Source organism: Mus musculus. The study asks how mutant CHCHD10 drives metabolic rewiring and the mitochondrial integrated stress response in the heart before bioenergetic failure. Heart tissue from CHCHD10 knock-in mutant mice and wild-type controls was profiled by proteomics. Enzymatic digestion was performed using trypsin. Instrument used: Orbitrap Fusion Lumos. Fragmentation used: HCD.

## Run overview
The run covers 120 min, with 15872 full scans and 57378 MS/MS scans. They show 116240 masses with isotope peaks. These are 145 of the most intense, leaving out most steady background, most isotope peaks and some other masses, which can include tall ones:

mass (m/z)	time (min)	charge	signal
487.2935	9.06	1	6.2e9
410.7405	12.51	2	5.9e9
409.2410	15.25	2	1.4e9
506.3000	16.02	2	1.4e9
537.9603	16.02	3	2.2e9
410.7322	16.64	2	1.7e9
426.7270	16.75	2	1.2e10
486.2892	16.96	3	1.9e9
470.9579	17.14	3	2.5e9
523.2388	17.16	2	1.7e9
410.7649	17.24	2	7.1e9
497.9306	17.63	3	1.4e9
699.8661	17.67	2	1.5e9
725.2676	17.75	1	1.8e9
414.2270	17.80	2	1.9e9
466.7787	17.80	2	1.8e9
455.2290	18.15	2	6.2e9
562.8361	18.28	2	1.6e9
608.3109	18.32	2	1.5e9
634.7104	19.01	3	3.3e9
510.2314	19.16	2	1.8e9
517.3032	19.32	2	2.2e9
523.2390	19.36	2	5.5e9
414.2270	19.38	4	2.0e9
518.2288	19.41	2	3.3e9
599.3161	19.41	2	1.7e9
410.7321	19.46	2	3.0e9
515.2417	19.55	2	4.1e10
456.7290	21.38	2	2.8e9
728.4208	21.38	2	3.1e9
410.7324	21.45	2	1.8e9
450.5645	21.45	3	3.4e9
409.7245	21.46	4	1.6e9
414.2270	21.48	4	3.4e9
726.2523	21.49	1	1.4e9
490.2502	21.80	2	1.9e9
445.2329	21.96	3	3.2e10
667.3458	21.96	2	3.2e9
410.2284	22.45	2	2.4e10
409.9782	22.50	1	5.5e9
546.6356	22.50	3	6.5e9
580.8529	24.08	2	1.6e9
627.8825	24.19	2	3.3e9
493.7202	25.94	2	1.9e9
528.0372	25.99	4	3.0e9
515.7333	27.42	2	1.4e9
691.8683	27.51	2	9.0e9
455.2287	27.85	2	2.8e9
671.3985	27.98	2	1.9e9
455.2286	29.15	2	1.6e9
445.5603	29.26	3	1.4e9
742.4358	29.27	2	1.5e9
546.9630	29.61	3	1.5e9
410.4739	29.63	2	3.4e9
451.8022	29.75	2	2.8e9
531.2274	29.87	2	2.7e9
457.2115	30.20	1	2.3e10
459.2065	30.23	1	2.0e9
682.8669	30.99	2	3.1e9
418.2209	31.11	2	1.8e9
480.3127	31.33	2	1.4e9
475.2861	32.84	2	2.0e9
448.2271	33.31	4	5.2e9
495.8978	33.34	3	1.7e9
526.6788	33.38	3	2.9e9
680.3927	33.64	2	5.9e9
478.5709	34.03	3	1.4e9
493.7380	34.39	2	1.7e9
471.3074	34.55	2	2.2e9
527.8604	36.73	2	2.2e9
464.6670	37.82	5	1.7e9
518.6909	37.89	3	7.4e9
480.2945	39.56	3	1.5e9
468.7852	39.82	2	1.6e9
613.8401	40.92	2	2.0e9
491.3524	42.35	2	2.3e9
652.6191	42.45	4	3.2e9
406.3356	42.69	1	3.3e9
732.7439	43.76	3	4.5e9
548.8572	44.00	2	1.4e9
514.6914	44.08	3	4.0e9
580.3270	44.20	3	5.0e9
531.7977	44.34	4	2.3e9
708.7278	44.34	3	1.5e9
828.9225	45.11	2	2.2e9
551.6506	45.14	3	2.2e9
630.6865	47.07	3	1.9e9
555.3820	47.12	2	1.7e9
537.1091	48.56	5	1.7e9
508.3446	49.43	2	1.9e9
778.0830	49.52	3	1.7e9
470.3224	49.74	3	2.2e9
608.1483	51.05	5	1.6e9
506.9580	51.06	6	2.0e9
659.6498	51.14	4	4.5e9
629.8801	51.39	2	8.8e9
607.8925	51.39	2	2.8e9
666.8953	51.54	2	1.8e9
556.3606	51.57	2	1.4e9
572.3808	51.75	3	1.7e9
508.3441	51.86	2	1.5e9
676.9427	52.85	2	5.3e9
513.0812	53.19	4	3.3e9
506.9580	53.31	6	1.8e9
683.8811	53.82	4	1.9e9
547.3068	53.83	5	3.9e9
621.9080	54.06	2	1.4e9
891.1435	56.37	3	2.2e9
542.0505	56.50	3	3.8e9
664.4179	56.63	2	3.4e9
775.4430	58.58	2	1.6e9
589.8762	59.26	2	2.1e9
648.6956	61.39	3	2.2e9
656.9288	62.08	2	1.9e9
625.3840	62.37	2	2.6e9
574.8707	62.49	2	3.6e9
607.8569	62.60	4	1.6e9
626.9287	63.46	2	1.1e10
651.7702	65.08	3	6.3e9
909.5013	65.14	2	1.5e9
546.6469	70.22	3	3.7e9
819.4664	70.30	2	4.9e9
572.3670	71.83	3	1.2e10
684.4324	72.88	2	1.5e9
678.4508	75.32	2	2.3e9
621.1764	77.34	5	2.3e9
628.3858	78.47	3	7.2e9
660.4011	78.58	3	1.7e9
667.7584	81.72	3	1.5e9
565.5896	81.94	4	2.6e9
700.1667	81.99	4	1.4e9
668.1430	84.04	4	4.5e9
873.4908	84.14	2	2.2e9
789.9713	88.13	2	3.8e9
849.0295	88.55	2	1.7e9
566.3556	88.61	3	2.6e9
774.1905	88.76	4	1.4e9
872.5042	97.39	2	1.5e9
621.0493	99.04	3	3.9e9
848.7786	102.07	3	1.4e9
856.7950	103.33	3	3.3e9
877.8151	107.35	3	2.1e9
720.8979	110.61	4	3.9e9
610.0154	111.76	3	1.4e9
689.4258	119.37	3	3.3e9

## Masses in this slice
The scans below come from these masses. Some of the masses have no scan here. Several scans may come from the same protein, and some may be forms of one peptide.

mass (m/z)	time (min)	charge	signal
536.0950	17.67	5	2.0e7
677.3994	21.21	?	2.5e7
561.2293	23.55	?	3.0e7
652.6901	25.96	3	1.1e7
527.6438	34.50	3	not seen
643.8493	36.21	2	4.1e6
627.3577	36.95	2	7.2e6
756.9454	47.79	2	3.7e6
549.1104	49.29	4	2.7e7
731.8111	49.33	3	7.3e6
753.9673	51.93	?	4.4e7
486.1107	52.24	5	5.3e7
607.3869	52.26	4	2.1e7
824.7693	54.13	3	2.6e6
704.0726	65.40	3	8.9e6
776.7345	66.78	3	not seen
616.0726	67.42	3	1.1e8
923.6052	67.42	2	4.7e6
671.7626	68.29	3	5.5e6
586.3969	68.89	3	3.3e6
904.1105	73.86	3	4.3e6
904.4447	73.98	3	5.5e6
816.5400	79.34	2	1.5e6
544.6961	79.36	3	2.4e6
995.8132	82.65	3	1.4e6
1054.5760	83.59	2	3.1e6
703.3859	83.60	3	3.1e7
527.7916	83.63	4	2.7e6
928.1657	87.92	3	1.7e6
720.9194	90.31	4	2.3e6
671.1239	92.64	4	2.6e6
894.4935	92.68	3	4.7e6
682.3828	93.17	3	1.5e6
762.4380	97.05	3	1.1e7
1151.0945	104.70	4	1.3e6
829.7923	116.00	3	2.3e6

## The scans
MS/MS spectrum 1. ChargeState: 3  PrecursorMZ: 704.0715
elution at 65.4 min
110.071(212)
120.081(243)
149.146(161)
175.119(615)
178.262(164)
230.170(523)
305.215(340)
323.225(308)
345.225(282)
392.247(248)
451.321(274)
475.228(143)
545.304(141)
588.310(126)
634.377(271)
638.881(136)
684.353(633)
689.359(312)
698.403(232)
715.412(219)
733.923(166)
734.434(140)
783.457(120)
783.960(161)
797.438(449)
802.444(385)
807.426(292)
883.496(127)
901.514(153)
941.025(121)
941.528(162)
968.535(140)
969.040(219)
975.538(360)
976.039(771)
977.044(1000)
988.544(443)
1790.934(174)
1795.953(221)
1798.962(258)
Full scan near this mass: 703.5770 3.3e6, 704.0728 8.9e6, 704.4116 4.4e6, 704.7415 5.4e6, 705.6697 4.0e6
Hits: {"(tmtpro)-SLEAEK(tmtpro)EAVAEAVR": "99%"}
Identified fragments: 175.119 = y1 | 345.225 = y3 | 545.304 = y5 | 715.412 = y7 | 638.881 = y9++ | 392.247 = b1 | 634.377 = b3 | 698.403 = b7++ | 733.923 = b8++ | 783.457 = b9++ | 883.496 = b11++ | 305.215 = tag ion | 783.960 = b9++ 13C

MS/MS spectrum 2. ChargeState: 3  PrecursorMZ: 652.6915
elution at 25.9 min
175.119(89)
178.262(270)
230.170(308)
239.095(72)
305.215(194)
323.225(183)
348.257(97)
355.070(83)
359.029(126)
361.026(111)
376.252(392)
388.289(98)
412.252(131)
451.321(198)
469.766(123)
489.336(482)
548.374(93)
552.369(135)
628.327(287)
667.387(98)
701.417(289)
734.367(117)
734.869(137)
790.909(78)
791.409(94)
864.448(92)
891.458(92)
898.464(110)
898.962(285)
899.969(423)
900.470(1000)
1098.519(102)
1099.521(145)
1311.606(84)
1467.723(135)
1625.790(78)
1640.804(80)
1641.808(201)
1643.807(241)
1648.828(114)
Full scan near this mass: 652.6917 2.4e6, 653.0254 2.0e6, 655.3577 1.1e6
Hits: {"(tmtpro)-ALPDTSEDRDTK(tmtpro)": "99%"}
Identified fragments: 451.321 = y1 | 552.369 = y2 | 412.252 = y4++ | 469.766 = y5++ | 628.327 = y8++ | 1467.723 = y10 | 734.367 = y10++ | 790.909 = y11++ | 376.252 = b1 | 489.336 = b2 | 701.417 = b4 | 348.257 = a1 | 305.215 = tag ion | 734.869 = y10++ 13C | 791.409 = y11++ 13C

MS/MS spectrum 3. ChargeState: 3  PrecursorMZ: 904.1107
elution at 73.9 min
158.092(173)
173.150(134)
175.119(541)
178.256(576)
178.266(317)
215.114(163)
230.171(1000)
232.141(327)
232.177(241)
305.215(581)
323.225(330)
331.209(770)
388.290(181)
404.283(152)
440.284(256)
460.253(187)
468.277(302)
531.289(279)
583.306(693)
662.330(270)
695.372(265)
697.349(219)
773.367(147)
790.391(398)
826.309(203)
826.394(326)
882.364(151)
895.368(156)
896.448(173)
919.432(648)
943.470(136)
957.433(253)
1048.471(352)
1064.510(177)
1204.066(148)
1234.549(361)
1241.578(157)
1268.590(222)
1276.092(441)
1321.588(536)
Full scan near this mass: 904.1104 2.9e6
Hits: {"(tmtpro)-YDNEMK(tmtpro)SWEEQMAEVGR": "99%"}
Identified fragments: 175.119 = y1 | 232.141 = y2 | 331.209 = y3 | 460.253 = y4 | 531.289 = y5 | 662.330 = y6 | 790.391 = y7 | 919.432 = y8 | 1048.471 = y9 | 1234.549 = y10 | 1321.588 = y11 | 1064.510 = y15++ | 468.277 = b1 | 583.306 = b2 | 697.349 = b3 | 826.394 = b4 | 957.433 = b5 | 695.372 = b6++ | 896.448 = b9++ | 158.092 = y1-NH3 | 215.114 = y2-NH3 | 773.367 = y7-NH3 | 440.284 = a1 | 305.215 = tag ion

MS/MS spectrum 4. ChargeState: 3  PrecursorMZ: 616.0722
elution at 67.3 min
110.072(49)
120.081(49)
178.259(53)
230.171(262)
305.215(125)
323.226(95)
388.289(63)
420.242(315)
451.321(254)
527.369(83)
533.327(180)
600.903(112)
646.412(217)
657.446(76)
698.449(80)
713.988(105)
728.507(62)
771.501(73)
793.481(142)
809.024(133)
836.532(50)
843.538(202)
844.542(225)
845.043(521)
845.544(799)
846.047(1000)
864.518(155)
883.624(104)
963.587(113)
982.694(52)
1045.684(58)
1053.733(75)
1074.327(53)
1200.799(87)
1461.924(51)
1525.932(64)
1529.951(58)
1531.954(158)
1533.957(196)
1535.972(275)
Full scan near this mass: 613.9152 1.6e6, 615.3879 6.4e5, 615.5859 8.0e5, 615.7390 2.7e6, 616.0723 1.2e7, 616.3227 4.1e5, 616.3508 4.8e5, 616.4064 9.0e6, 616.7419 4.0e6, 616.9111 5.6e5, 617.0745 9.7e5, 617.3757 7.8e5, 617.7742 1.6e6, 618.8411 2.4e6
Hits: {"(tmtpro)-DIIFAVK(tmtpro)K(tmtpro)": "99%"}
Identified fragments: 451.321 = y1 | 883.624 = y2 | 982.694 = y3 | 1053.733 = y4 | 527.369 = y4++ | 1200.799 = y5 | 600.903 = y5++ | 657.446 = y6++ | 713.988 = y7++ | 420.242 = b1 | 533.327 = b2 | 646.412 = b3 | 793.481 = b4 | 864.518 = b5 | 963.587 = b6 | 698.449 = b7++ | 120.081 = immonium F | 305.215 = tag ion

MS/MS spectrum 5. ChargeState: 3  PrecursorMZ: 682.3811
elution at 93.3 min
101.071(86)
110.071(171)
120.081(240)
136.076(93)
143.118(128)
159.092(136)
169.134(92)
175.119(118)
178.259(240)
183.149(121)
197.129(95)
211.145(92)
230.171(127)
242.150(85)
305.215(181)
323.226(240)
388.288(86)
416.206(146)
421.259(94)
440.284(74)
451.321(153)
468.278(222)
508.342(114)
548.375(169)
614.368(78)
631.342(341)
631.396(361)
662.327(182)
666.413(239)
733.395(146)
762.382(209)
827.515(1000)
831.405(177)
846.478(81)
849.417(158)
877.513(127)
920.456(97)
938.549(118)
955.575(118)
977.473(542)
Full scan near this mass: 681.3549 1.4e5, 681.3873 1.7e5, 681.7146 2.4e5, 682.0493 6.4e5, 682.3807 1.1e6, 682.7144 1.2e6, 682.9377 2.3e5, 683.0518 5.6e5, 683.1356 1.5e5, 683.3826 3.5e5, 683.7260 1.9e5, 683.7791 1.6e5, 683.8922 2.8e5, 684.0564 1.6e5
Hits: {"(tmtpro)-YYMSAGLQPVPIVFR": "99%"}
Identified fragments: 175.119 = y1 | 421.259 = y3 | 631.396 = y5 | 827.515 = y7 | 955.575 = y8 | 468.278 = b1 | 631.342 = b2 | 762.382 = b3 | 849.417 = b4 | 920.456 = b5 | 977.473 = b6 | 614.368 = y5-NH3 | 938.549 = y8-NH3 | 831.405 = b4-H2O | 440.284 = a1 | 169.134 = internal PV-CO | 183.149 = internal PI-CO | 197.129 = internal PV | 211.145 = internal PI | 242.150 = internal LQ | 101.071 = immonium Q | 120.081 = immonium F | 136.076 = immonium Y | 305.215 = tag ion

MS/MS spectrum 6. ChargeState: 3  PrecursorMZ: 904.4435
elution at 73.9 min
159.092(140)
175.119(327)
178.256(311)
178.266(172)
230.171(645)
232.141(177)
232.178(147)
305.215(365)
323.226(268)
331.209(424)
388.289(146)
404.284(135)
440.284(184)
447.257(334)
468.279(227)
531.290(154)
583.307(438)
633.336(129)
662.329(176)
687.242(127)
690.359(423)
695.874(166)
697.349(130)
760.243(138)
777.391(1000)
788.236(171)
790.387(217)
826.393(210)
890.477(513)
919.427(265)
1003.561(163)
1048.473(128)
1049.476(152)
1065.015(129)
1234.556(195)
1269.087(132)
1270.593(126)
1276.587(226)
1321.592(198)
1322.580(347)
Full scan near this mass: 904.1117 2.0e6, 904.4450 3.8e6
Hits: {"(tmtpro)-YDNEMK(tmtpro)SWEEQMAEVGR at M+1": "99%"}
Identified fragments: 175.119 = y1 | 232.141 = y2 | 331.209 = y3 | 531.290 = y5 | 662.329 = y6 | 790.387 = y7 | 919.427 = y8 | 1048.473 = y9 | 1234.556 = y10 | 1321.592 = y11 | 468.279 = b1 | 583.307 = b2 | 697.349 = b3 | 826.393 = b4 | 440.284 = a1 | 159.092 = immonium W | 305.215 = tag ion | 1049.476 = y9 13C

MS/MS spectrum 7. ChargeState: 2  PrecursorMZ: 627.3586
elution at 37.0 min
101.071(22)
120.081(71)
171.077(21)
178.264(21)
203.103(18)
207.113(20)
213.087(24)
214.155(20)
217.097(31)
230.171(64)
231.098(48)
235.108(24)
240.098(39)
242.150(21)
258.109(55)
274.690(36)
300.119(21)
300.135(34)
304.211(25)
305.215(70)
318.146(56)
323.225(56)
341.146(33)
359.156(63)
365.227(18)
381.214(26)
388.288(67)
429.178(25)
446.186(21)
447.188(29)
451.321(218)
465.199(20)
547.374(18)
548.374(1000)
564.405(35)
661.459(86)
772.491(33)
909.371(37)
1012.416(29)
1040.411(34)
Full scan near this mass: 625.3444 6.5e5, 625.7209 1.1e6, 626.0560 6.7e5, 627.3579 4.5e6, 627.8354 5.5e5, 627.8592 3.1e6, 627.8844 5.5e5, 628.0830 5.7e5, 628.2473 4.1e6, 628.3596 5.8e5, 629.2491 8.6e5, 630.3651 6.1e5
Hits: {"FSTEQLPK(tmtpro)": "99%"}
Identified fragments: 451.321 = y1 | 548.374 = y2 | 661.459 = y3 | 235.108 = b2 | 465.199 = b4 | 772.491 = y4-NH3 | 217.097 = b2-H2O | 318.146 = b3-H2O | 447.188 = b4-H2O | 207.113 = a2 | 203.103 = internal TE-CO | 213.087 = internal TE-H2O | 214.155 = internal QL-CO | 231.098 = internal TE | 240.098 = internal EQ-H2O | 242.150 = internal QL | 258.109 = internal EQ | 341.146 = internal TEQ-H2O | 359.156 = internal TEQ | 446.186 = internal STEQ | 101.071 = immonium Q | 120.081 = immonium F | 305.215 = tag ion

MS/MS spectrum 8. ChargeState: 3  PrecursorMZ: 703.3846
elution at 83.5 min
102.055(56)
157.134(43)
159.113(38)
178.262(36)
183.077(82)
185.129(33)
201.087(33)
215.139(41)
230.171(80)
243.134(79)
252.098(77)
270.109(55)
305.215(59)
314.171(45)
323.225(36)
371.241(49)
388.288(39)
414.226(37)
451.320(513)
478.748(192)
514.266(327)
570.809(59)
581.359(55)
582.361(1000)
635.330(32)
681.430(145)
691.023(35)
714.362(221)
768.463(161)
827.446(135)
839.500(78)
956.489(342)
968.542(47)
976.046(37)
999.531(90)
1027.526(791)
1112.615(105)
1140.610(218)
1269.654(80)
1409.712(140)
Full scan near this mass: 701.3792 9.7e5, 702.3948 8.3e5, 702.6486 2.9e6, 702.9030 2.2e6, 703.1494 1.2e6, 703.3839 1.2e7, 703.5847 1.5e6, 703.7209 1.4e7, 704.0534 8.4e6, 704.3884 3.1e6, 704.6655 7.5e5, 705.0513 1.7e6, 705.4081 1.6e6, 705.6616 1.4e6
Hits: {"TIRPMDIEAIEASVMK(tmtpro)": "99%"}
Identified fragments: 451.320 = y1 | 582.361 = y2 | 681.430 = y3 | 768.463 = y4 | 839.500 = y5 | 968.542 = y6 | 215.139 = b2 | 371.241 = b3 | 714.362 = b6 | 827.446 = b7 | 414.226 = b7++ | 956.489 = b8 | 478.748 = b8++ | 1027.526 = b9 | 514.266 = b9++ | 1140.610 = b10 | 570.809 = b10++ | 1269.654 = b11 | 635.330 = b11++ | 1409.712 = b13-H2O | 999.531 = a9 | 1112.615 = a10 | 157.134 = internal AI-CO | 183.077 = internal EA-H2O | 185.129 = internal AI | 201.087 = internal EA | 243.134 = internal IE | 314.171 = internal IEA | 102.055 = immonium E | 305.215 = tag ion

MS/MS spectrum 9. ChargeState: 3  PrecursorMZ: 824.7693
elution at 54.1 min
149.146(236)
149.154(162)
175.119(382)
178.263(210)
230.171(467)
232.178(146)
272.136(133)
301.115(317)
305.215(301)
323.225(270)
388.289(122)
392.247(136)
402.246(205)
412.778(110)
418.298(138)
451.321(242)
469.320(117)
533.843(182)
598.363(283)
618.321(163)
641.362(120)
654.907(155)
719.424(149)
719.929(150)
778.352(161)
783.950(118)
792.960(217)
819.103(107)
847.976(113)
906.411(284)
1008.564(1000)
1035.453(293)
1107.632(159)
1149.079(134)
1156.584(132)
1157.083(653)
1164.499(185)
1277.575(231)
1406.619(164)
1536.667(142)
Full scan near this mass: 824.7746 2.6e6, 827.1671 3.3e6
Hits: {"(tmtpro)-SK(tmtpro)IEELEEQC(cam)SEINR": "99%"}
Identified fragments: 175.119 = y1 | 402.246 = y3 | 618.321 = y5 | 778.352 = y6 | 906.411 = y7 | 1035.453 = y8 | 1164.499 = y9 | 1277.575 = y10 | 1406.619 = y11 | 392.247 = b1 | 412.778 = b2++ | 469.320 = b3++ | 533.843 = b4++ | 598.363 = b5++ | 654.907 = b6++ | 719.424 = b7++ | 783.950 = b8++ | 847.976 = b9++ | 272.136 = y2-NH3 | 305.215 = tag ion | 719.929 = b7++ 13C

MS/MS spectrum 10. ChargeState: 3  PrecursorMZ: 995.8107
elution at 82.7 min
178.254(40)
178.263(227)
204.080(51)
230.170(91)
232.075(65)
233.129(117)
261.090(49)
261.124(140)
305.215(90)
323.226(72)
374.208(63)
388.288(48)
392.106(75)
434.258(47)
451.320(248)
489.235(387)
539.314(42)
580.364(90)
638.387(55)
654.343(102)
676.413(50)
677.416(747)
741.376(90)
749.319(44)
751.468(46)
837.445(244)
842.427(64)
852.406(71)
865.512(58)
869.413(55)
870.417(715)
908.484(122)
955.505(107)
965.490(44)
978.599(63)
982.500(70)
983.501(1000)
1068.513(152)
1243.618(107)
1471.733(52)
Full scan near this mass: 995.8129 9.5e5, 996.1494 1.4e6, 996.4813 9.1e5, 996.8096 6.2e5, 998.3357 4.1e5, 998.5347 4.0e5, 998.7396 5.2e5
Hits: {"(tmtpro)-EGYSELPYLDMESVC(cam)AC(cam)PEK(tmtpro)": "99%"}
Identified fragments: 451.320 = y1 | 580.364 = y2 | 677.416 = y3 | 837.445 = y4 | 908.484 = y5 | 1068.513 = y6 | 434.258 = b1 | 654.343 = b3 | 741.376 = b4 | 870.417 = b5 | 983.501 = b6 | 1243.618 = b8 | 1471.733 = b10 | 852.406 = b5-H2O | 965.490 = b6-H2O | 842.427 = a5 | 955.505 = a6 | 204.080 = internal C(cam)A-CO | 232.075 = internal C(cam)A | 233.129 = internal PY-CO | 261.090 = internal ME | 261.124 = internal PY | 374.208 = internal LPY | 392.106 = internal C(cam)AC(cam) | 489.235 = internal PYLD | 749.319 = internal PYLDME | 305.215 = tag ion

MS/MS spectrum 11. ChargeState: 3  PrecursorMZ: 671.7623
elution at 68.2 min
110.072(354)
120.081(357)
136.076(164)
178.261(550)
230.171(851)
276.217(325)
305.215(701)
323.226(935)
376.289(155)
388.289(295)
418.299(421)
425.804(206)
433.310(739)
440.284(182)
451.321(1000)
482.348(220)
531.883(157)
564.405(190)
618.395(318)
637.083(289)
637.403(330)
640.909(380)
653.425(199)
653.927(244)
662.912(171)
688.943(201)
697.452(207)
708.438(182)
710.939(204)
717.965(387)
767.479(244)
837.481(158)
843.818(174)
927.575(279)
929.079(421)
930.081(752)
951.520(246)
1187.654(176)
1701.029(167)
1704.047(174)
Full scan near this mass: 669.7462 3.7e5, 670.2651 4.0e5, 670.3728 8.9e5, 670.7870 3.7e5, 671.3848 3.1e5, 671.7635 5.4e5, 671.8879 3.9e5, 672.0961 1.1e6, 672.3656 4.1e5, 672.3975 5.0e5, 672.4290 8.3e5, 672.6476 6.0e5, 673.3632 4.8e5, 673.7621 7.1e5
Hits: {"(tmtpro)-LK(tmtpro)LVNEAWK(tmtpro)": "99%"}
Identified fragments: 451.321 = y1 | 637.403 = y2 | 708.438 = y3 | 837.481 = y4 | 951.520 = y5 | 418.299 = b1 | 425.804 = b2++ | 482.348 = b3++ | 531.883 = b4++ | 653.425 = b6++ | 688.943 = b7++ | 433.310 = y1-H2O | 305.215 = tag ion | 653.927 = b6++ 13C

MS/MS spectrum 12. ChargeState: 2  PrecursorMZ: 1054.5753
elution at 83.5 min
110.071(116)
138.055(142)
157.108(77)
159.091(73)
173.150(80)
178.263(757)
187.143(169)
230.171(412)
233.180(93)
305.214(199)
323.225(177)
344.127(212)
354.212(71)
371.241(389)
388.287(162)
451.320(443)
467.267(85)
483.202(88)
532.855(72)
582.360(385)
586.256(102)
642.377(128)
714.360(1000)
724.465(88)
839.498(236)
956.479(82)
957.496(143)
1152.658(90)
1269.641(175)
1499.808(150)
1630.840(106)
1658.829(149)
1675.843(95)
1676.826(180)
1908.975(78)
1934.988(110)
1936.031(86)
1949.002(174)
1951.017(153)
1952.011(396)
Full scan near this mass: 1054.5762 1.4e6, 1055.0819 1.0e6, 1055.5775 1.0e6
Same neutral mass as scan 8, at another charge and at about the same time. Recurring here: that scan's b3, b6, b8, b11, y1, y2 and y5.
Hits: {"TIRPMDIEAIEASVMK(tmtpro)": "90%"}
Identified fragments: 451.320 = y1 | 582.360 = y2 | 839.498 = y5 | 1152.658 = y8 | 371.241 = b3 | 714.360 = b6 | 956.479 = b8 | 1269.641 = b11 | 354.212 = b3-NH3 | 187.143 = a2 | 344.127 = internal PMD | 586.256 = internal PMDIE | 305.214 = tag ion

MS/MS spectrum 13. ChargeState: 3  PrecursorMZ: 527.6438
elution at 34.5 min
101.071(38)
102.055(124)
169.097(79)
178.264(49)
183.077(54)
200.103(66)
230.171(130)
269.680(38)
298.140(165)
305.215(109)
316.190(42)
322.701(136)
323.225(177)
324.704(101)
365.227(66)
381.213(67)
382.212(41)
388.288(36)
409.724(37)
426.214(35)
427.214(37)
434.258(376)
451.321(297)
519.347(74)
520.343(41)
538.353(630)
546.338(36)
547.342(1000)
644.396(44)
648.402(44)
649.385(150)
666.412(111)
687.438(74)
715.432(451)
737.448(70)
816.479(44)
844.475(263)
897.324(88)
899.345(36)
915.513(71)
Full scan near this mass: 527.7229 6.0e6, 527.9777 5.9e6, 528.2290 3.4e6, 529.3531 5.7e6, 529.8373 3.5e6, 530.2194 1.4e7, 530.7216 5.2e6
Hits: {"(tmtpro)-ELPAEAQSK(tmtpro)": "99%"}
Identified fragments: 451.321 = y1 | 538.353 = y2 | 269.680 = y2++ | 666.412 = y3 | 737.448 = y4 | 434.258 = b1 | 547.342 = b2 | 644.396 = b3 | 715.432 = b4 | 844.475 = b5 | 915.513 = b6 | 520.343 = y2-H2O | 648.402 = y3-H2O | 649.385 = y3-NH3 | 324.704 = y3-H2O++ | 519.347 = a2 | 687.438 = a4 | 816.479 = a5 | 169.097 = internal PA | 200.103 = internal AQ | 298.140 = internal PAE | 101.071 = immonium Q | 102.055 = immonium E | 305.215 = tag ion

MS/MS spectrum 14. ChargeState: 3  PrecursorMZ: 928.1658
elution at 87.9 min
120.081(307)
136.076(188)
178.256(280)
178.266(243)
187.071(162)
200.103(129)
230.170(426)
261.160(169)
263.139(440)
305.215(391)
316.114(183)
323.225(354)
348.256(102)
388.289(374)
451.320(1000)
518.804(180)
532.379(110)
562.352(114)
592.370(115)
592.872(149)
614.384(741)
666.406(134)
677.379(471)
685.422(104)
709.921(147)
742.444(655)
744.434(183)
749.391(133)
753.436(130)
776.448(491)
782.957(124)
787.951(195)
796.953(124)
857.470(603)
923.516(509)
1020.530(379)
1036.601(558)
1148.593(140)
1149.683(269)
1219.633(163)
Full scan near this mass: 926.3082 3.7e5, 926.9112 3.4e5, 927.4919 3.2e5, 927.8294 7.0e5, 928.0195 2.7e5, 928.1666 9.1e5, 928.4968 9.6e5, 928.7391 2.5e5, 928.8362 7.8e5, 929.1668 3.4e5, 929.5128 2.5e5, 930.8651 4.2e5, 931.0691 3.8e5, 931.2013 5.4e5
Hits: {"DEK(tmtpro)VFLLGEEVAQYDGAYK(tmtpro)": "99%"}
Identified fragments: 451.320 = y1 | 614.384 = y2 | 685.422 = y3 | 742.444 = y4 | 857.470 = y5 | 1020.530 = y6 | 1148.593 = y7 | 1219.633 = y8 | 677.379 = b3 | 776.448 = b4 | 923.516 = b5 | 1036.601 = b6 | 518.804 = b6++ | 1149.683 = b7 | 187.071 = internal GE | 200.103 = internal AQ | 261.160 = internal FL | 316.114 = internal GEE | 532.379 = internal K(tmtpro)V | 562.352 = internal EK(tmtpro) | 120.081 = immonium F | 136.076 = immonium Y | 305.215 = tag ion

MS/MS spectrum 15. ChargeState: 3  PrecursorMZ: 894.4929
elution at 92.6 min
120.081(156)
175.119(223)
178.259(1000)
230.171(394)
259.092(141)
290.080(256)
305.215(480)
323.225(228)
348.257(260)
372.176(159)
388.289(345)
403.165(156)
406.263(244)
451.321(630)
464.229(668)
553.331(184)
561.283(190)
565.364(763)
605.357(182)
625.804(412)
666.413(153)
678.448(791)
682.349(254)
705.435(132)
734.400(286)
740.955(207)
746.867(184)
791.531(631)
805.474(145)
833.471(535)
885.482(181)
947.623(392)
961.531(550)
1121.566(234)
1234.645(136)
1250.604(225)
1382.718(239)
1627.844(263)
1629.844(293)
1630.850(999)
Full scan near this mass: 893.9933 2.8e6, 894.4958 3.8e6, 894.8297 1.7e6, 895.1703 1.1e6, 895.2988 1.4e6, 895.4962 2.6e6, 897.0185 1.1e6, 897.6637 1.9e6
Hits: {"K(tmtpro)GDEVQC(cam)EIEELGVIINK(tmtpro)": "98%"}
Identified fragments: 451.321 = y1 | 565.364 = y2 | 678.448 = y3 | 791.531 = y4 | 947.623 = y6 | 605.357 = b3 | 734.400 = b4 | 833.471 = b5 | 961.531 = b6 | 1121.566 = b7 | 561.283 = b7++ | 1250.604 = b8 | 625.804 = b8++ | 682.349 = b9++ | 746.867 = b10++ | 805.474 = a5 | 259.092 = internal EE | 290.080 = internal C(cam)E | 372.176 = internal EIE | 403.165 = internal C(cam)EI | 305.215 = tag ion

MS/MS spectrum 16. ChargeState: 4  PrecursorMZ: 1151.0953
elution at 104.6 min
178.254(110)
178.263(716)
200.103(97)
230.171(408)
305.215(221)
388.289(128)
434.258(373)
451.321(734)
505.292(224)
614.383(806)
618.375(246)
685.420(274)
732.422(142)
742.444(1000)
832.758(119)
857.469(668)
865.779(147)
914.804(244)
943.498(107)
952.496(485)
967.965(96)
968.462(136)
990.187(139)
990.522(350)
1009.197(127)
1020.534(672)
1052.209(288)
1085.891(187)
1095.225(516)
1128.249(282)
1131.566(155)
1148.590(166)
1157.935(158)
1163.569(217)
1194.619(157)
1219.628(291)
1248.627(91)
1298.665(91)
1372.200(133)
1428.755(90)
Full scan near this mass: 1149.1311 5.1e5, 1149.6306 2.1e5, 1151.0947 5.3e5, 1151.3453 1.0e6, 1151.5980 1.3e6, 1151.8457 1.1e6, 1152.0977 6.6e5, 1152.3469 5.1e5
Compared with scan 14, the neutral mass is about 1818.88 Da heavier. The peaks in common include that scan's y1, y2, y3, y4, y5, y6, y7 and y8.
Hits: {"(tmtpro)-EAINQGMDEELERDEK(tmtpro)VFLLGEEVAQYDGAYK(tmtpro)": "99%"}
Identified fragments: 451.321 = y1 | 614.383 = y2 | 685.420 = y3 | 742.444 = y4 | 857.469 = y5 | 1020.534 = y6 | 1148.590 = y7 | 1219.628 = y8 | 434.258 = b1 | 505.292 = b2 | 618.375 = b3 | 732.422 = b4 | 1163.569 = b8 | 967.965 = b14++ | 1248.627 = b16++ | 832.758 = b16+++ | 865.779 = b17+++ | 914.804 = b18+++ | 952.496 = b19+++ | 990.187 = b20+++ | 1009.197 = b21+++ | 1052.209 = b22+++ | 1095.225 = b23+++ | 1128.249 = b24+++ | 1194.619 = b26+++ | 1131.566 = y7-NH3 | 200.103 = internal AQ | 305.215 = tag ion | 968.462 = b14++ 13C | 990.522 = b20+++ 13C

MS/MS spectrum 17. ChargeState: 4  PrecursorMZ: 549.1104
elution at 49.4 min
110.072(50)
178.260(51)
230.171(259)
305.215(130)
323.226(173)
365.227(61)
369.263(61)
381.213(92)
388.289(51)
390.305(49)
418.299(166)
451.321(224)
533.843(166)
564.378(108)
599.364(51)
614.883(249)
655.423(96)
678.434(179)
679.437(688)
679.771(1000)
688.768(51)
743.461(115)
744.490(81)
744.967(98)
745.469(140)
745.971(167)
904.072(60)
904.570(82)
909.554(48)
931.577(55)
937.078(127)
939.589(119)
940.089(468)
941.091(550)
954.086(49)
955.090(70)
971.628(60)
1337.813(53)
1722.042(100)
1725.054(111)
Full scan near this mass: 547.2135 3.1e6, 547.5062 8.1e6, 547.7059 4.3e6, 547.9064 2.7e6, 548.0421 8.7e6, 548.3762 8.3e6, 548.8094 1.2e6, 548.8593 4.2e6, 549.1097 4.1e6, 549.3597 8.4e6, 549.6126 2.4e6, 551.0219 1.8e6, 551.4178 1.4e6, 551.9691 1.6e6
Hits: {"(tmtpro)-K(tmtpro)TLDMIK(tmtpro)K(tmtpro)": "90%"}
Identified fragments: 451.321 = y1 | 564.378 = y4++ | 678.434 = y6++ | 369.263 = b1++ | 533.843 = b4++ | 599.364 = b5++ | 305.215 = tag ion

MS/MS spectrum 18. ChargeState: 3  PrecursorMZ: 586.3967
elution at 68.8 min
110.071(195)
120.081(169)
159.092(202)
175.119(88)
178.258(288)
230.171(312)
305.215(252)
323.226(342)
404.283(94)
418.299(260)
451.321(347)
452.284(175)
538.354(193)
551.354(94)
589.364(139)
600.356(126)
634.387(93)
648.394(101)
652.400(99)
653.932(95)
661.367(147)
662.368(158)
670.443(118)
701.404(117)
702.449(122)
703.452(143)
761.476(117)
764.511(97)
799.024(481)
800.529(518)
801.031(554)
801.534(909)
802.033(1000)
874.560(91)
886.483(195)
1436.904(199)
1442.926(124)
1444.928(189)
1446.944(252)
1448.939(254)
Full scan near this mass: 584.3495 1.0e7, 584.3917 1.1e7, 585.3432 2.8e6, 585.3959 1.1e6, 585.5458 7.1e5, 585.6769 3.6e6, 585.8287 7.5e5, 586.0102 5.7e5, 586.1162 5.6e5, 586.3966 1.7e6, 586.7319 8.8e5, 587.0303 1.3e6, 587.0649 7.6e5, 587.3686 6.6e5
Hits: {"(tmtpro)-TIELLK(tmtpro)K(tmtpro)": "50%", "(tmtpro)-ITELLK(tmtpro)K(tmtpro)": "10%"}
Identified fragments under the best match: 451.321 = y1 | 648.394 = b3 | 761.476 = b4 | 874.560 = b5 | 653.932 = b6++ | 305.215 = tag ion

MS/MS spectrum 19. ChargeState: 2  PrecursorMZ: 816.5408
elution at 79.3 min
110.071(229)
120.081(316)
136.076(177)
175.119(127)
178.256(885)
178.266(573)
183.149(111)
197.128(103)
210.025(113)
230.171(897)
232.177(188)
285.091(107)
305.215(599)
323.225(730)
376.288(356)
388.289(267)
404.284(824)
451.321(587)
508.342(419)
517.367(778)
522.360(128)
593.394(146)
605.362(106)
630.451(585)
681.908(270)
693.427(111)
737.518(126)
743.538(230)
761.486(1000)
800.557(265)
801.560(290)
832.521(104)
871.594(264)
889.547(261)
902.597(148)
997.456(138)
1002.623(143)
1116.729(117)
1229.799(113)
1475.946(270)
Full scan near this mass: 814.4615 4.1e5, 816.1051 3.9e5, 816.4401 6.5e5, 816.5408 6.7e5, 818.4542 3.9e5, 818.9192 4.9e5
Hits: {"(tmtpro)-VLLLGAPGVGK(tmtpro)": "99%"}
Identified fragments: 451.321 = y1 | 508.342 = y2 | 761.486 = y5 | 832.521 = y6 | 889.547 = y7 | 1002.623 = y8 | 404.284 = b1 | 517.367 = b2 | 630.451 = b3 | 743.538 = b4 | 800.557 = b5 | 871.594 = b6 | 376.288 = a1 | 305.215 = tag ion

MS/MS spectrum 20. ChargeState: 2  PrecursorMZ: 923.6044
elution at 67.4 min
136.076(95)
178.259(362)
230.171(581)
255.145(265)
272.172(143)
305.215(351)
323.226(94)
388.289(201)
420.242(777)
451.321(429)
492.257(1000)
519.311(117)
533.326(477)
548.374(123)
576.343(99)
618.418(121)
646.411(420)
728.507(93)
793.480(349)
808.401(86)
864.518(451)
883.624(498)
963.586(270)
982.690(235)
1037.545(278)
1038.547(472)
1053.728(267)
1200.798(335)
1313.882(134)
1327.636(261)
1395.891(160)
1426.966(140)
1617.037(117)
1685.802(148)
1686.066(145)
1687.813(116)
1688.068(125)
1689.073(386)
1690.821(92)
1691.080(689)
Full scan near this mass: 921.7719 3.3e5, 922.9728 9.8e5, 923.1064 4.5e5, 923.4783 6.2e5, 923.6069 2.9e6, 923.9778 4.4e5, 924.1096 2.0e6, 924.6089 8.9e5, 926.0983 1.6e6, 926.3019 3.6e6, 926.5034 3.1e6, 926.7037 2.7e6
The same neutral mass as scan 4, at another charge and at about the same time. The peaks in common include that scan's b4, b5, b6, y1, y2, y3, y4 and y5.
Hits: {"(tmtpro)-DIIFAVK(tmtpro)K(tmtpro)": "99%"}
Identified fragments: 451.321 = y1 | 883.624 = y2 | 982.690 = y3 | 1053.728 = y4 | 1200.798 = y5 | 1313.882 = y6 | 1426.966 = y7 | 420.242 = b1 | 533.326 = b2 | 646.411 = b3 | 793.480 = b4 | 864.518 = b5 | 963.586 = b6 | 1395.891 = b7 | 618.418 = a3 | 305.215 = tag ion

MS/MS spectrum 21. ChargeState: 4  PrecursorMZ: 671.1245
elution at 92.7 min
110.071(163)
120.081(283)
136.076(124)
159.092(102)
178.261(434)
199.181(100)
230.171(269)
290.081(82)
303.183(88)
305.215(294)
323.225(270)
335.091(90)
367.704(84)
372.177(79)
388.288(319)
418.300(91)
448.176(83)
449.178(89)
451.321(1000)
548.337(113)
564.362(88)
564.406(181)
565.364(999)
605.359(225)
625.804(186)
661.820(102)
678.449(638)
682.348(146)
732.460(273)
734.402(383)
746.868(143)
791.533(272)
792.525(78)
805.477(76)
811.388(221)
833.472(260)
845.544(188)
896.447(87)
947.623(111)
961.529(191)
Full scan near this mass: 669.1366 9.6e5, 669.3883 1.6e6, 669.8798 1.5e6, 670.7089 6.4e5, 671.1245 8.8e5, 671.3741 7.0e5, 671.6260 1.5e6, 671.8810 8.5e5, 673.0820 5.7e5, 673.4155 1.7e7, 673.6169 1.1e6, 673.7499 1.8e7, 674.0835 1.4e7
The same neutral mass as scan 15, at another charge and at about the same time. A modification may sit on another residue here, which would move the fragments between the two sites. Recurring here: that scan's b8++, b9++, b10++, y1, y2, y3, y4 and y6.
Hits: {"(tmtpro)-KGDEVQC(cam)EIEELGVIINK(tmtpro)": "65%", "K(tmtpro)GDEVQC(cam)EIEELGVIINK(tmtpro)": "35%"}
Identified fragments under the best match: 451.321 = y1 | 565.364 = y2 | 678.449 = y3 | 791.533 = y4 | 947.623 = y6 | 605.359 = b3 | 303.183 = b3++ | 734.402 = b4 | 367.704 = b4++ | 833.472 = b5 | 961.529 = b6 | 625.804 = b8++ | 682.348 = b9++ | 746.868 = b10++ | 811.388 = b11++ | 896.447 = b13++ | 548.337 = y2-NH3 | 805.477 = a5 | 290.081 = internal C(cam)E | 372.177 = internal EIE | 305.215 = tag ion

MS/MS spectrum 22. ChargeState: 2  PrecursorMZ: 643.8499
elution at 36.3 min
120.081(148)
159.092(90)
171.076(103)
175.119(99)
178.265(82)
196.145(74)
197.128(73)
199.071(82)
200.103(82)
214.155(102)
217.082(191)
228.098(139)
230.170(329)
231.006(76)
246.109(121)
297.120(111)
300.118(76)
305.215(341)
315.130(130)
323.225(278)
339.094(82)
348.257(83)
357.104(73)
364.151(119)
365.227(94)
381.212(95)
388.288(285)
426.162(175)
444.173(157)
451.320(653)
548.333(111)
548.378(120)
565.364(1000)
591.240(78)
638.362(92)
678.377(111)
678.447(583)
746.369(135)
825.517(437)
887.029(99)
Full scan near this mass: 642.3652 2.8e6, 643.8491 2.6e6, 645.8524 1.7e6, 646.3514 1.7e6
Hits: {"SGTSEFLNK(tmtpro)": "99%"}
Identified fragments: 451.320 = y1 | 565.364 = y2 | 678.447 = y3 | 825.517 = y4 | 246.109 = b3 | 548.333 = y2-NH3 | 228.098 = b3-H2O | 315.130 = b4-H2O | 444.173 = b5-H2O | 591.240 = b6-H2O | 199.071 = internal SE-H2O | 217.082 = internal SE | 364.151 = internal SEF | 120.081 = immonium F | 305.215 = tag ion

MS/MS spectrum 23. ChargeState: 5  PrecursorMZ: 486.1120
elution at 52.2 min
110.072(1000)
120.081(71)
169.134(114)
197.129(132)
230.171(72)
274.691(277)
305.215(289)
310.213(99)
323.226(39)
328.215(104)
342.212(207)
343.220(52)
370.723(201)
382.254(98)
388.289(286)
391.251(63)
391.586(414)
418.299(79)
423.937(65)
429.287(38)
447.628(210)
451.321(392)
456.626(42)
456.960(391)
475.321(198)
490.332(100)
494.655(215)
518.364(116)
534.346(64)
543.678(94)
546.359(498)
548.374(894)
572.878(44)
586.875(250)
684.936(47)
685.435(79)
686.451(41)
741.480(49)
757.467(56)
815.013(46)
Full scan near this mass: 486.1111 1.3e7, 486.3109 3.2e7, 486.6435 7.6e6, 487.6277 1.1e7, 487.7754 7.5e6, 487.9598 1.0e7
Hits: {"(tmtpro)-IGAHGK(tmtpro)PVIFLHPK(tmtpro)": "99%"}
Identified fragments: 451.321 = y1 | 548.374 = y2 | 274.691 = y2++ | 685.435 = y3 | 343.220 = y3++ | 418.299 = b1 | 475.321 = b2 | 546.359 = b3 | 342.212 = b4++ | 370.723 = b5++ | 586.875 = b6++ | 391.586 = b6+++ | 423.937 = b7+++ | 684.936 = b8++ | 456.960 = b8+++ | 741.480 = b9++ | 494.655 = b9+++ | 815.013 = b10++ | 543.678 = b10+++ | 391.251 = y4-NH3++ | 518.364 = a3 | 169.134 = internal PV-CO | 197.129 = internal PV | 310.213 = internal PVI | 490.332 = internal GK(tmtpro) | 686.451 = internal GK(tmtpro)PV | 110.072 = immonium H | 120.081 = immonium F | 305.215 = tag ion

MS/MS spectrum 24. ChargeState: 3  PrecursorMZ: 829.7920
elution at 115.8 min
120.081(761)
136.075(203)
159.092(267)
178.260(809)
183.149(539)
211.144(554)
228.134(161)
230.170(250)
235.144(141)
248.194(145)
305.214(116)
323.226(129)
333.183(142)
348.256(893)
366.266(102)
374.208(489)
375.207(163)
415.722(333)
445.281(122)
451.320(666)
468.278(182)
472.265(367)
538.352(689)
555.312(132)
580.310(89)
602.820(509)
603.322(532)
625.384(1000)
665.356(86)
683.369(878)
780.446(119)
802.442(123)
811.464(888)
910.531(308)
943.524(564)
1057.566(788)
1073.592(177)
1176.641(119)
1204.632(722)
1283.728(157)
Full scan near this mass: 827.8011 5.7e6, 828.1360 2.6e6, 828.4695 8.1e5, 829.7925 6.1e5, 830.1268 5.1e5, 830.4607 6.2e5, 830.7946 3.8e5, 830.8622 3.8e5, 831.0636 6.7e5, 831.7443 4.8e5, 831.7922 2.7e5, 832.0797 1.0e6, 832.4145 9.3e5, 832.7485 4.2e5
Hits: {"(tmtpro)-YSQFINFPIYVWSSK(tmtpro)": "99%"}
Identified fragments: 451.320 = y1 | 538.352 = y2 | 625.384 = y3 | 811.464 = y4 | 910.531 = y5 | 1073.592 = y6 | 1283.728 = y8 | 468.278 = b1 | 555.312 = b2 | 683.369 = b3 | 943.524 = b5 | 1057.566 = b6 | 1204.632 = b7 | 665.356 = b3-H2O | 1176.641 = a7 | 183.149 = internal PI-CO | 211.144 = internal PI | 228.134 = internal IN | 374.208 = internal PIY | 120.081 = immonium F | 136.075 = immonium Y | 159.092 = immonium W | 305.214 = tag ion

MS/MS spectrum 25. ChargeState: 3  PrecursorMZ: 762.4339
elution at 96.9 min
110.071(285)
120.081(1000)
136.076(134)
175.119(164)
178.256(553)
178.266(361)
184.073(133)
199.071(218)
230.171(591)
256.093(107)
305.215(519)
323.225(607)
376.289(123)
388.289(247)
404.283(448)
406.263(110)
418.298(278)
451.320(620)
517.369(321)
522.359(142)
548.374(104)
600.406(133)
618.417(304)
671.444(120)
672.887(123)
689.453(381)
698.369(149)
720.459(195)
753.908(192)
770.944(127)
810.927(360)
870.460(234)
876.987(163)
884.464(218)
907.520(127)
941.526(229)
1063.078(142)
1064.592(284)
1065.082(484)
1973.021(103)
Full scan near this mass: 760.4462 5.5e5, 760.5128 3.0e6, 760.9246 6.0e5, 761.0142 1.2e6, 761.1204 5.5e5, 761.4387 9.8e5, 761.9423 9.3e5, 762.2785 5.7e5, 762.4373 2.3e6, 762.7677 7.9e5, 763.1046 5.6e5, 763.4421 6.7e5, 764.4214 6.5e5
Hits: {"(tmtpro)-LDK(tmtpro)ESYPVFYLFR": "90%"}
Identified fragments: 175.119 = y1 | 941.526 = y7 | 876.987 = y11++ | 418.298 = b1 | 672.887 = b6++ | 770.944 = b8++ | 120.081 = immonium F | 136.076 = immonium Y | 305.215 = tag ion

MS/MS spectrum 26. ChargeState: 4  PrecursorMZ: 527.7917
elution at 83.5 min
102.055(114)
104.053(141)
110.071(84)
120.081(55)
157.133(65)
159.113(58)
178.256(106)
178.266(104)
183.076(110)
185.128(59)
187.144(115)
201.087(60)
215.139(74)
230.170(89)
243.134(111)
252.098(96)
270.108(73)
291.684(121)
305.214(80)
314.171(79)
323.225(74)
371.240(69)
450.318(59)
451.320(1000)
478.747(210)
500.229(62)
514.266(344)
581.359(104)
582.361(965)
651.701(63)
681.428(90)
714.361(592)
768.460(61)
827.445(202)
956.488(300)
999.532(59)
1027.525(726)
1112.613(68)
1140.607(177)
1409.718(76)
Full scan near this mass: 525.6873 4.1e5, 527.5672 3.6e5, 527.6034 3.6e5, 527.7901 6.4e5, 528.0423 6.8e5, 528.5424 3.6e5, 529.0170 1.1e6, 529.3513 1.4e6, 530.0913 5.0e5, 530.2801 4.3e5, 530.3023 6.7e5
Same neutral mass as scan 12, in a different charge state and at about the same time. The peaks in common include scan 12's b3, b6, b8, y1 and y2.
Hits: {"TIRPMDIEAIEASVMK(tmtpro)": "99%"}
Identified fragments: 451.320 = y1 | 582.361 = y2 | 291.684 = y2++ | 681.428 = y3 | 768.460 = y4 | 215.139 = b2 | 371.240 = b3 | 714.361 = b6 | 827.445 = b7 | 956.488 = b8 | 478.747 = b8++ | 1027.525 = b9 | 514.266 = b9++ | 1140.607 = b10 | 1409.718 = b13-H2O | 187.144 = a2 | 999.532 = a9 | 1112.613 = a10 | 157.133 = internal AI-CO | 183.076 = internal EA-H2O | 185.128 = internal AI | 201.087 = internal EA | 243.134 = internal IE | 314.171 = internal IEA | 500.229 = internal RPMD | 102.055 = immonium E | 104.053 = immonium M | 305.214 = tag ion

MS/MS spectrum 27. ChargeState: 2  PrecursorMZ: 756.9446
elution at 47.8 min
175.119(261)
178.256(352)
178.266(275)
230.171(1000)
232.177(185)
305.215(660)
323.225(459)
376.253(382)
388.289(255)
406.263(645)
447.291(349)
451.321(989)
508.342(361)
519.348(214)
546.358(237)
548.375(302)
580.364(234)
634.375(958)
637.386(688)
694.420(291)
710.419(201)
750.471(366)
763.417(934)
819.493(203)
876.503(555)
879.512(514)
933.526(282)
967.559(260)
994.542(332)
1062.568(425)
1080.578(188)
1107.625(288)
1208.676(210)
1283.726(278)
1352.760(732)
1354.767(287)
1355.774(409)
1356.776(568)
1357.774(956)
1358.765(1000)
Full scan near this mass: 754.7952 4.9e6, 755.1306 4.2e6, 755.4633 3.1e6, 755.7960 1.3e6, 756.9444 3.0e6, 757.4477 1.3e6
Hits: {"(tmtpro)-TVEIEGEK(tmtpro)": "55%", "(tmtpro)-TVEEIGEK(tmtpro)": "15%"}
Identified fragments under the best match: 451.321 = y1 | 580.364 = y2 | 637.386 = y3 | 879.512 = y5 | 1107.625 = y7 | 406.263 = b1 | 634.375 = b3 | 876.503 = b5 | 933.526 = b6 | 1062.568 = b7 | 305.215 = tag ion

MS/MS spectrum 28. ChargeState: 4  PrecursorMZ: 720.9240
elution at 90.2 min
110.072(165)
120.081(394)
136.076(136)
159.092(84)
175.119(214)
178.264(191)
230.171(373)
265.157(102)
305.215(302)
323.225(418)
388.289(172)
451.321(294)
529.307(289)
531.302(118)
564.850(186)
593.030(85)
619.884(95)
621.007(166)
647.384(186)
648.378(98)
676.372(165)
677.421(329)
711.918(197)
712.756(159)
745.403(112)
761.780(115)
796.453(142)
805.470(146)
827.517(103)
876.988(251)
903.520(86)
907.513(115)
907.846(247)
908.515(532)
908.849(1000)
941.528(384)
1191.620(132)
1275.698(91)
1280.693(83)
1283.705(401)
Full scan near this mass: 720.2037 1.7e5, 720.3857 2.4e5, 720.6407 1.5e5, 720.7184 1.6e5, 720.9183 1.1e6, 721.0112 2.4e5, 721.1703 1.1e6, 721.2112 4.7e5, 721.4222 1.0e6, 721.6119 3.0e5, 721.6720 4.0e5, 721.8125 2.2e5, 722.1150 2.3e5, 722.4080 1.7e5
Compared with scan 25, the neutral mass is about 595.39 Da heavier. Recurring here: scan 25's y1, y7 and y11++.
Hits: {"(tmtpro)-YK(tmtpro)LDK(tmtpro)ESYPVFYLFR": "90%"}
Identified fragments: 175.119 = y1 | 745.403 = y5 | 941.528 = y7 | 1191.620 = y9 | 876.988 = y11++ | 564.850 = b4++ | 593.030 = b7+++ | 647.384 = b8+++ | 712.756 = b10+++ | 761.780 = b11+++ | 120.081 = immonium F | 136.076 = immonium Y | 305.215 = tag ion

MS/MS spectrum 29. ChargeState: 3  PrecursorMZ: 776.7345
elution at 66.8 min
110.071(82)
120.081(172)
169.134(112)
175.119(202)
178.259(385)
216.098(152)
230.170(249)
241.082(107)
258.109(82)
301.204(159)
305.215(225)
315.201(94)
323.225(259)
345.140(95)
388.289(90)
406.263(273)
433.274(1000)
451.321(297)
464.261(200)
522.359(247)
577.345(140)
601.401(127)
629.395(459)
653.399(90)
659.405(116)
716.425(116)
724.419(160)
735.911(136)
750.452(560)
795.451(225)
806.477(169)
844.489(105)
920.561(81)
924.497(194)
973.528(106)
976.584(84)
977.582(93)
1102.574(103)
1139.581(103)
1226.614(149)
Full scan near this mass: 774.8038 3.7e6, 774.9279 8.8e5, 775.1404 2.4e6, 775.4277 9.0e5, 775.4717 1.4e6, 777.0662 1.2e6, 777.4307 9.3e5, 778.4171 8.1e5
Hits: {"(tmtpro)-QPVSQEESSQEAFIAFAR": "99%"}
Identified fragments: 175.119 = y1 | 464.261 = y4 | 577.345 = y5 | 724.419 = y6 | 795.451 = y7 | 924.497 = y8 | 1139.581 = y10 | 1226.614 = y11 | 433.274 = b1 | 629.395 = b3 | 716.425 = b4 | 844.489 = b5 | 973.528 = b6 | 1102.574 = b7 | 601.401 = a3 | 216.098 = internal SQ | 258.109 = internal QE | 345.140 = internal SQE | 120.081 = immonium F | 305.215 = tag ion

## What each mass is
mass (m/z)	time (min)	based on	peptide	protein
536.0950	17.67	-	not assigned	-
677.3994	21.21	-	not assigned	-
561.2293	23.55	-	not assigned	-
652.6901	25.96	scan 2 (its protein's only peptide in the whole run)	(tmtpro)-ALPDTSEDRDTK(tmtpro)	Strn (rests on one peptide)
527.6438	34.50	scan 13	(tmtpro)-ELPAEAQSK(tmtpro)	Pdhb
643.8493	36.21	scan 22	SGTSEFLNK(tmtpro)	Hsp90b1
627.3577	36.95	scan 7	FSTEQLPK(tmtpro)	Tfam
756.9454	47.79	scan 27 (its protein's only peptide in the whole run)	(tmtpro)-TVEIEGEK(tmtpro) (uncertain)	Rab33a, if the peptide is right (rests on one peptide)
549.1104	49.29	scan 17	(tmtpro)-K(tmtpro)TLDMIK(tmtpro)K(tmtpro)	Hsp90b1
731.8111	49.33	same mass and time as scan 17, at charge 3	(tmtpro)-K(tmtpro)TLDMIK(tmtpro)K(tmtpro)	Hsp90b1
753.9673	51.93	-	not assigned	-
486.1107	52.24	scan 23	(tmtpro)-IGAHGK(tmtpro)PVIFLHPK(tmtpro)	Mcee
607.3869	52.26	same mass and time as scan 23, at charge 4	(tmtpro)-IGAHGK(tmtpro)PVIFLHPK(tmtpro)	Mcee
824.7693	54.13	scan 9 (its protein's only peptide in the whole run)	(tmtpro)-SK(tmtpro)IEELEEQC(cam)SEINR	Homer2 (rests on one peptide)
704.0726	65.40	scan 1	(tmtpro)-SLEAEK(tmtpro)EAVAEAVR	Sars2
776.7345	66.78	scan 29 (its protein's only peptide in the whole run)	(tmtpro)-QPVSQEESSQEAFIAFAR	Efl1 (rests on one peptide)
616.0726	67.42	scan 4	(tmtpro)-DIIFAVK(tmtpro)K(tmtpro)	Pdhb
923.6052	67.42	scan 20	(tmtpro)-DIIFAVK(tmtpro)K(tmtpro)	Pdhb
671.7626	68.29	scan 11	(tmtpro)-LK(tmtpro)LVNEAWK(tmtpro)	Tfam
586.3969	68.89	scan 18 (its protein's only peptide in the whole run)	(tmtpro)-TIELLK(tmtpro)K(tmtpro) (uncertain)	Anp32c, if the peptide is right (rests on one peptide)
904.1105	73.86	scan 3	(tmtpro)-YDNEMK(tmtpro)SWEEQMAEVGR	Tfam
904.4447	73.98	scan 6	(tmtpro)-YDNEMK(tmtpro)SWEEQMAEVGR at M+1	Tfam
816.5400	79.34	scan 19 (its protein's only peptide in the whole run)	(tmtpro)-VLLLGAPGVGK(tmtpro)	Rrad (rests on one peptide)
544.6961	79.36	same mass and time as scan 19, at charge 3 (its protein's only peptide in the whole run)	(tmtpro)-VLLLGAPGVGK(tmtpro)	Rrad (rests on one peptide)
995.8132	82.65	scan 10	(tmtpro)-EGYSELPYLDMESVC(cam)AC(cam)PEK(tmtpro)	Sars2
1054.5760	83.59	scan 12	TIRPMDIEAIEASVMK(tmtpro)	Pdhb
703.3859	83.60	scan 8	TIRPMDIEAIEASVMK(tmtpro)	Pdhb
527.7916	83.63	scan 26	TIRPMDIEAIEASVMK(tmtpro)	Pdhb
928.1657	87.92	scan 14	DEK(tmtpro)VFLLGEEVAQYDGAYK(tmtpro)	Pdhb
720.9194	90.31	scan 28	(tmtpro)-YK(tmtpro)LDK(tmtpro)ESYPVFYLFR	Erp29
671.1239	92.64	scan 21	(tmtpro)-KGDEVQC(cam)EIEELGVIINK(tmtpro) (site uncertain)	Fahd2a
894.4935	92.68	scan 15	K(tmtpro)GDEVQC(cam)EIEELGVIINK(tmtpro)	Fahd2a
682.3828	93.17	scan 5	(tmtpro)-YYMSAGLQPVPIVFR	Pdhb
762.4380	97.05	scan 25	(tmtpro)-LDK(tmtpro)ESYPVFYLFR	Erp29
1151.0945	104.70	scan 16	(tmtpro)-EAINQGMDEELERDEK(tmtpro)VFLLGEEVAQYDGAYK(tmtpro)	Pdhb
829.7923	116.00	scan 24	(tmtpro)-YSQFINFPIYVWSSK(tmtpro)	Hsp90b1

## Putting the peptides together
- Scans 1 and 10: 2 peptides of Serine--tRNA ligase, mitochondrial (Sars2, Q9JJL8). These scans cover residues 50-69 and 105-118 of its 518 residues.
- Scans 3, 6, 7 and 11: 3 peptides of Transcription factor A, mitochondrial (Tfam, P40630). These scans cover residues 59-66, 181-189 and 210-226 of its 243 residues.
- Scans 4, 5, 8, 12, 13, 14, 16, 20 and 26: 6 peptides of Pyruvate dehydrogenase E1 component subunit beta, mitochondrial (Pdhb, Q9D051). These scans cover residues 37-68, 131-145, 211-219, 270-285 and 348-355 of its 359 residues.
- Scans 17, 22 and 24: 3 peptides of Endoplasmin (Hsp90b1, P08113). These scans cover residues 169-177, 271-285 and 467-474 of its 802 residues.
- Scans 25 and 28: 2 peptides of Endoplasmic reticulum resident protein 29 (Erp29, P57759). These scans cover residues 110-124 of its 262 residues.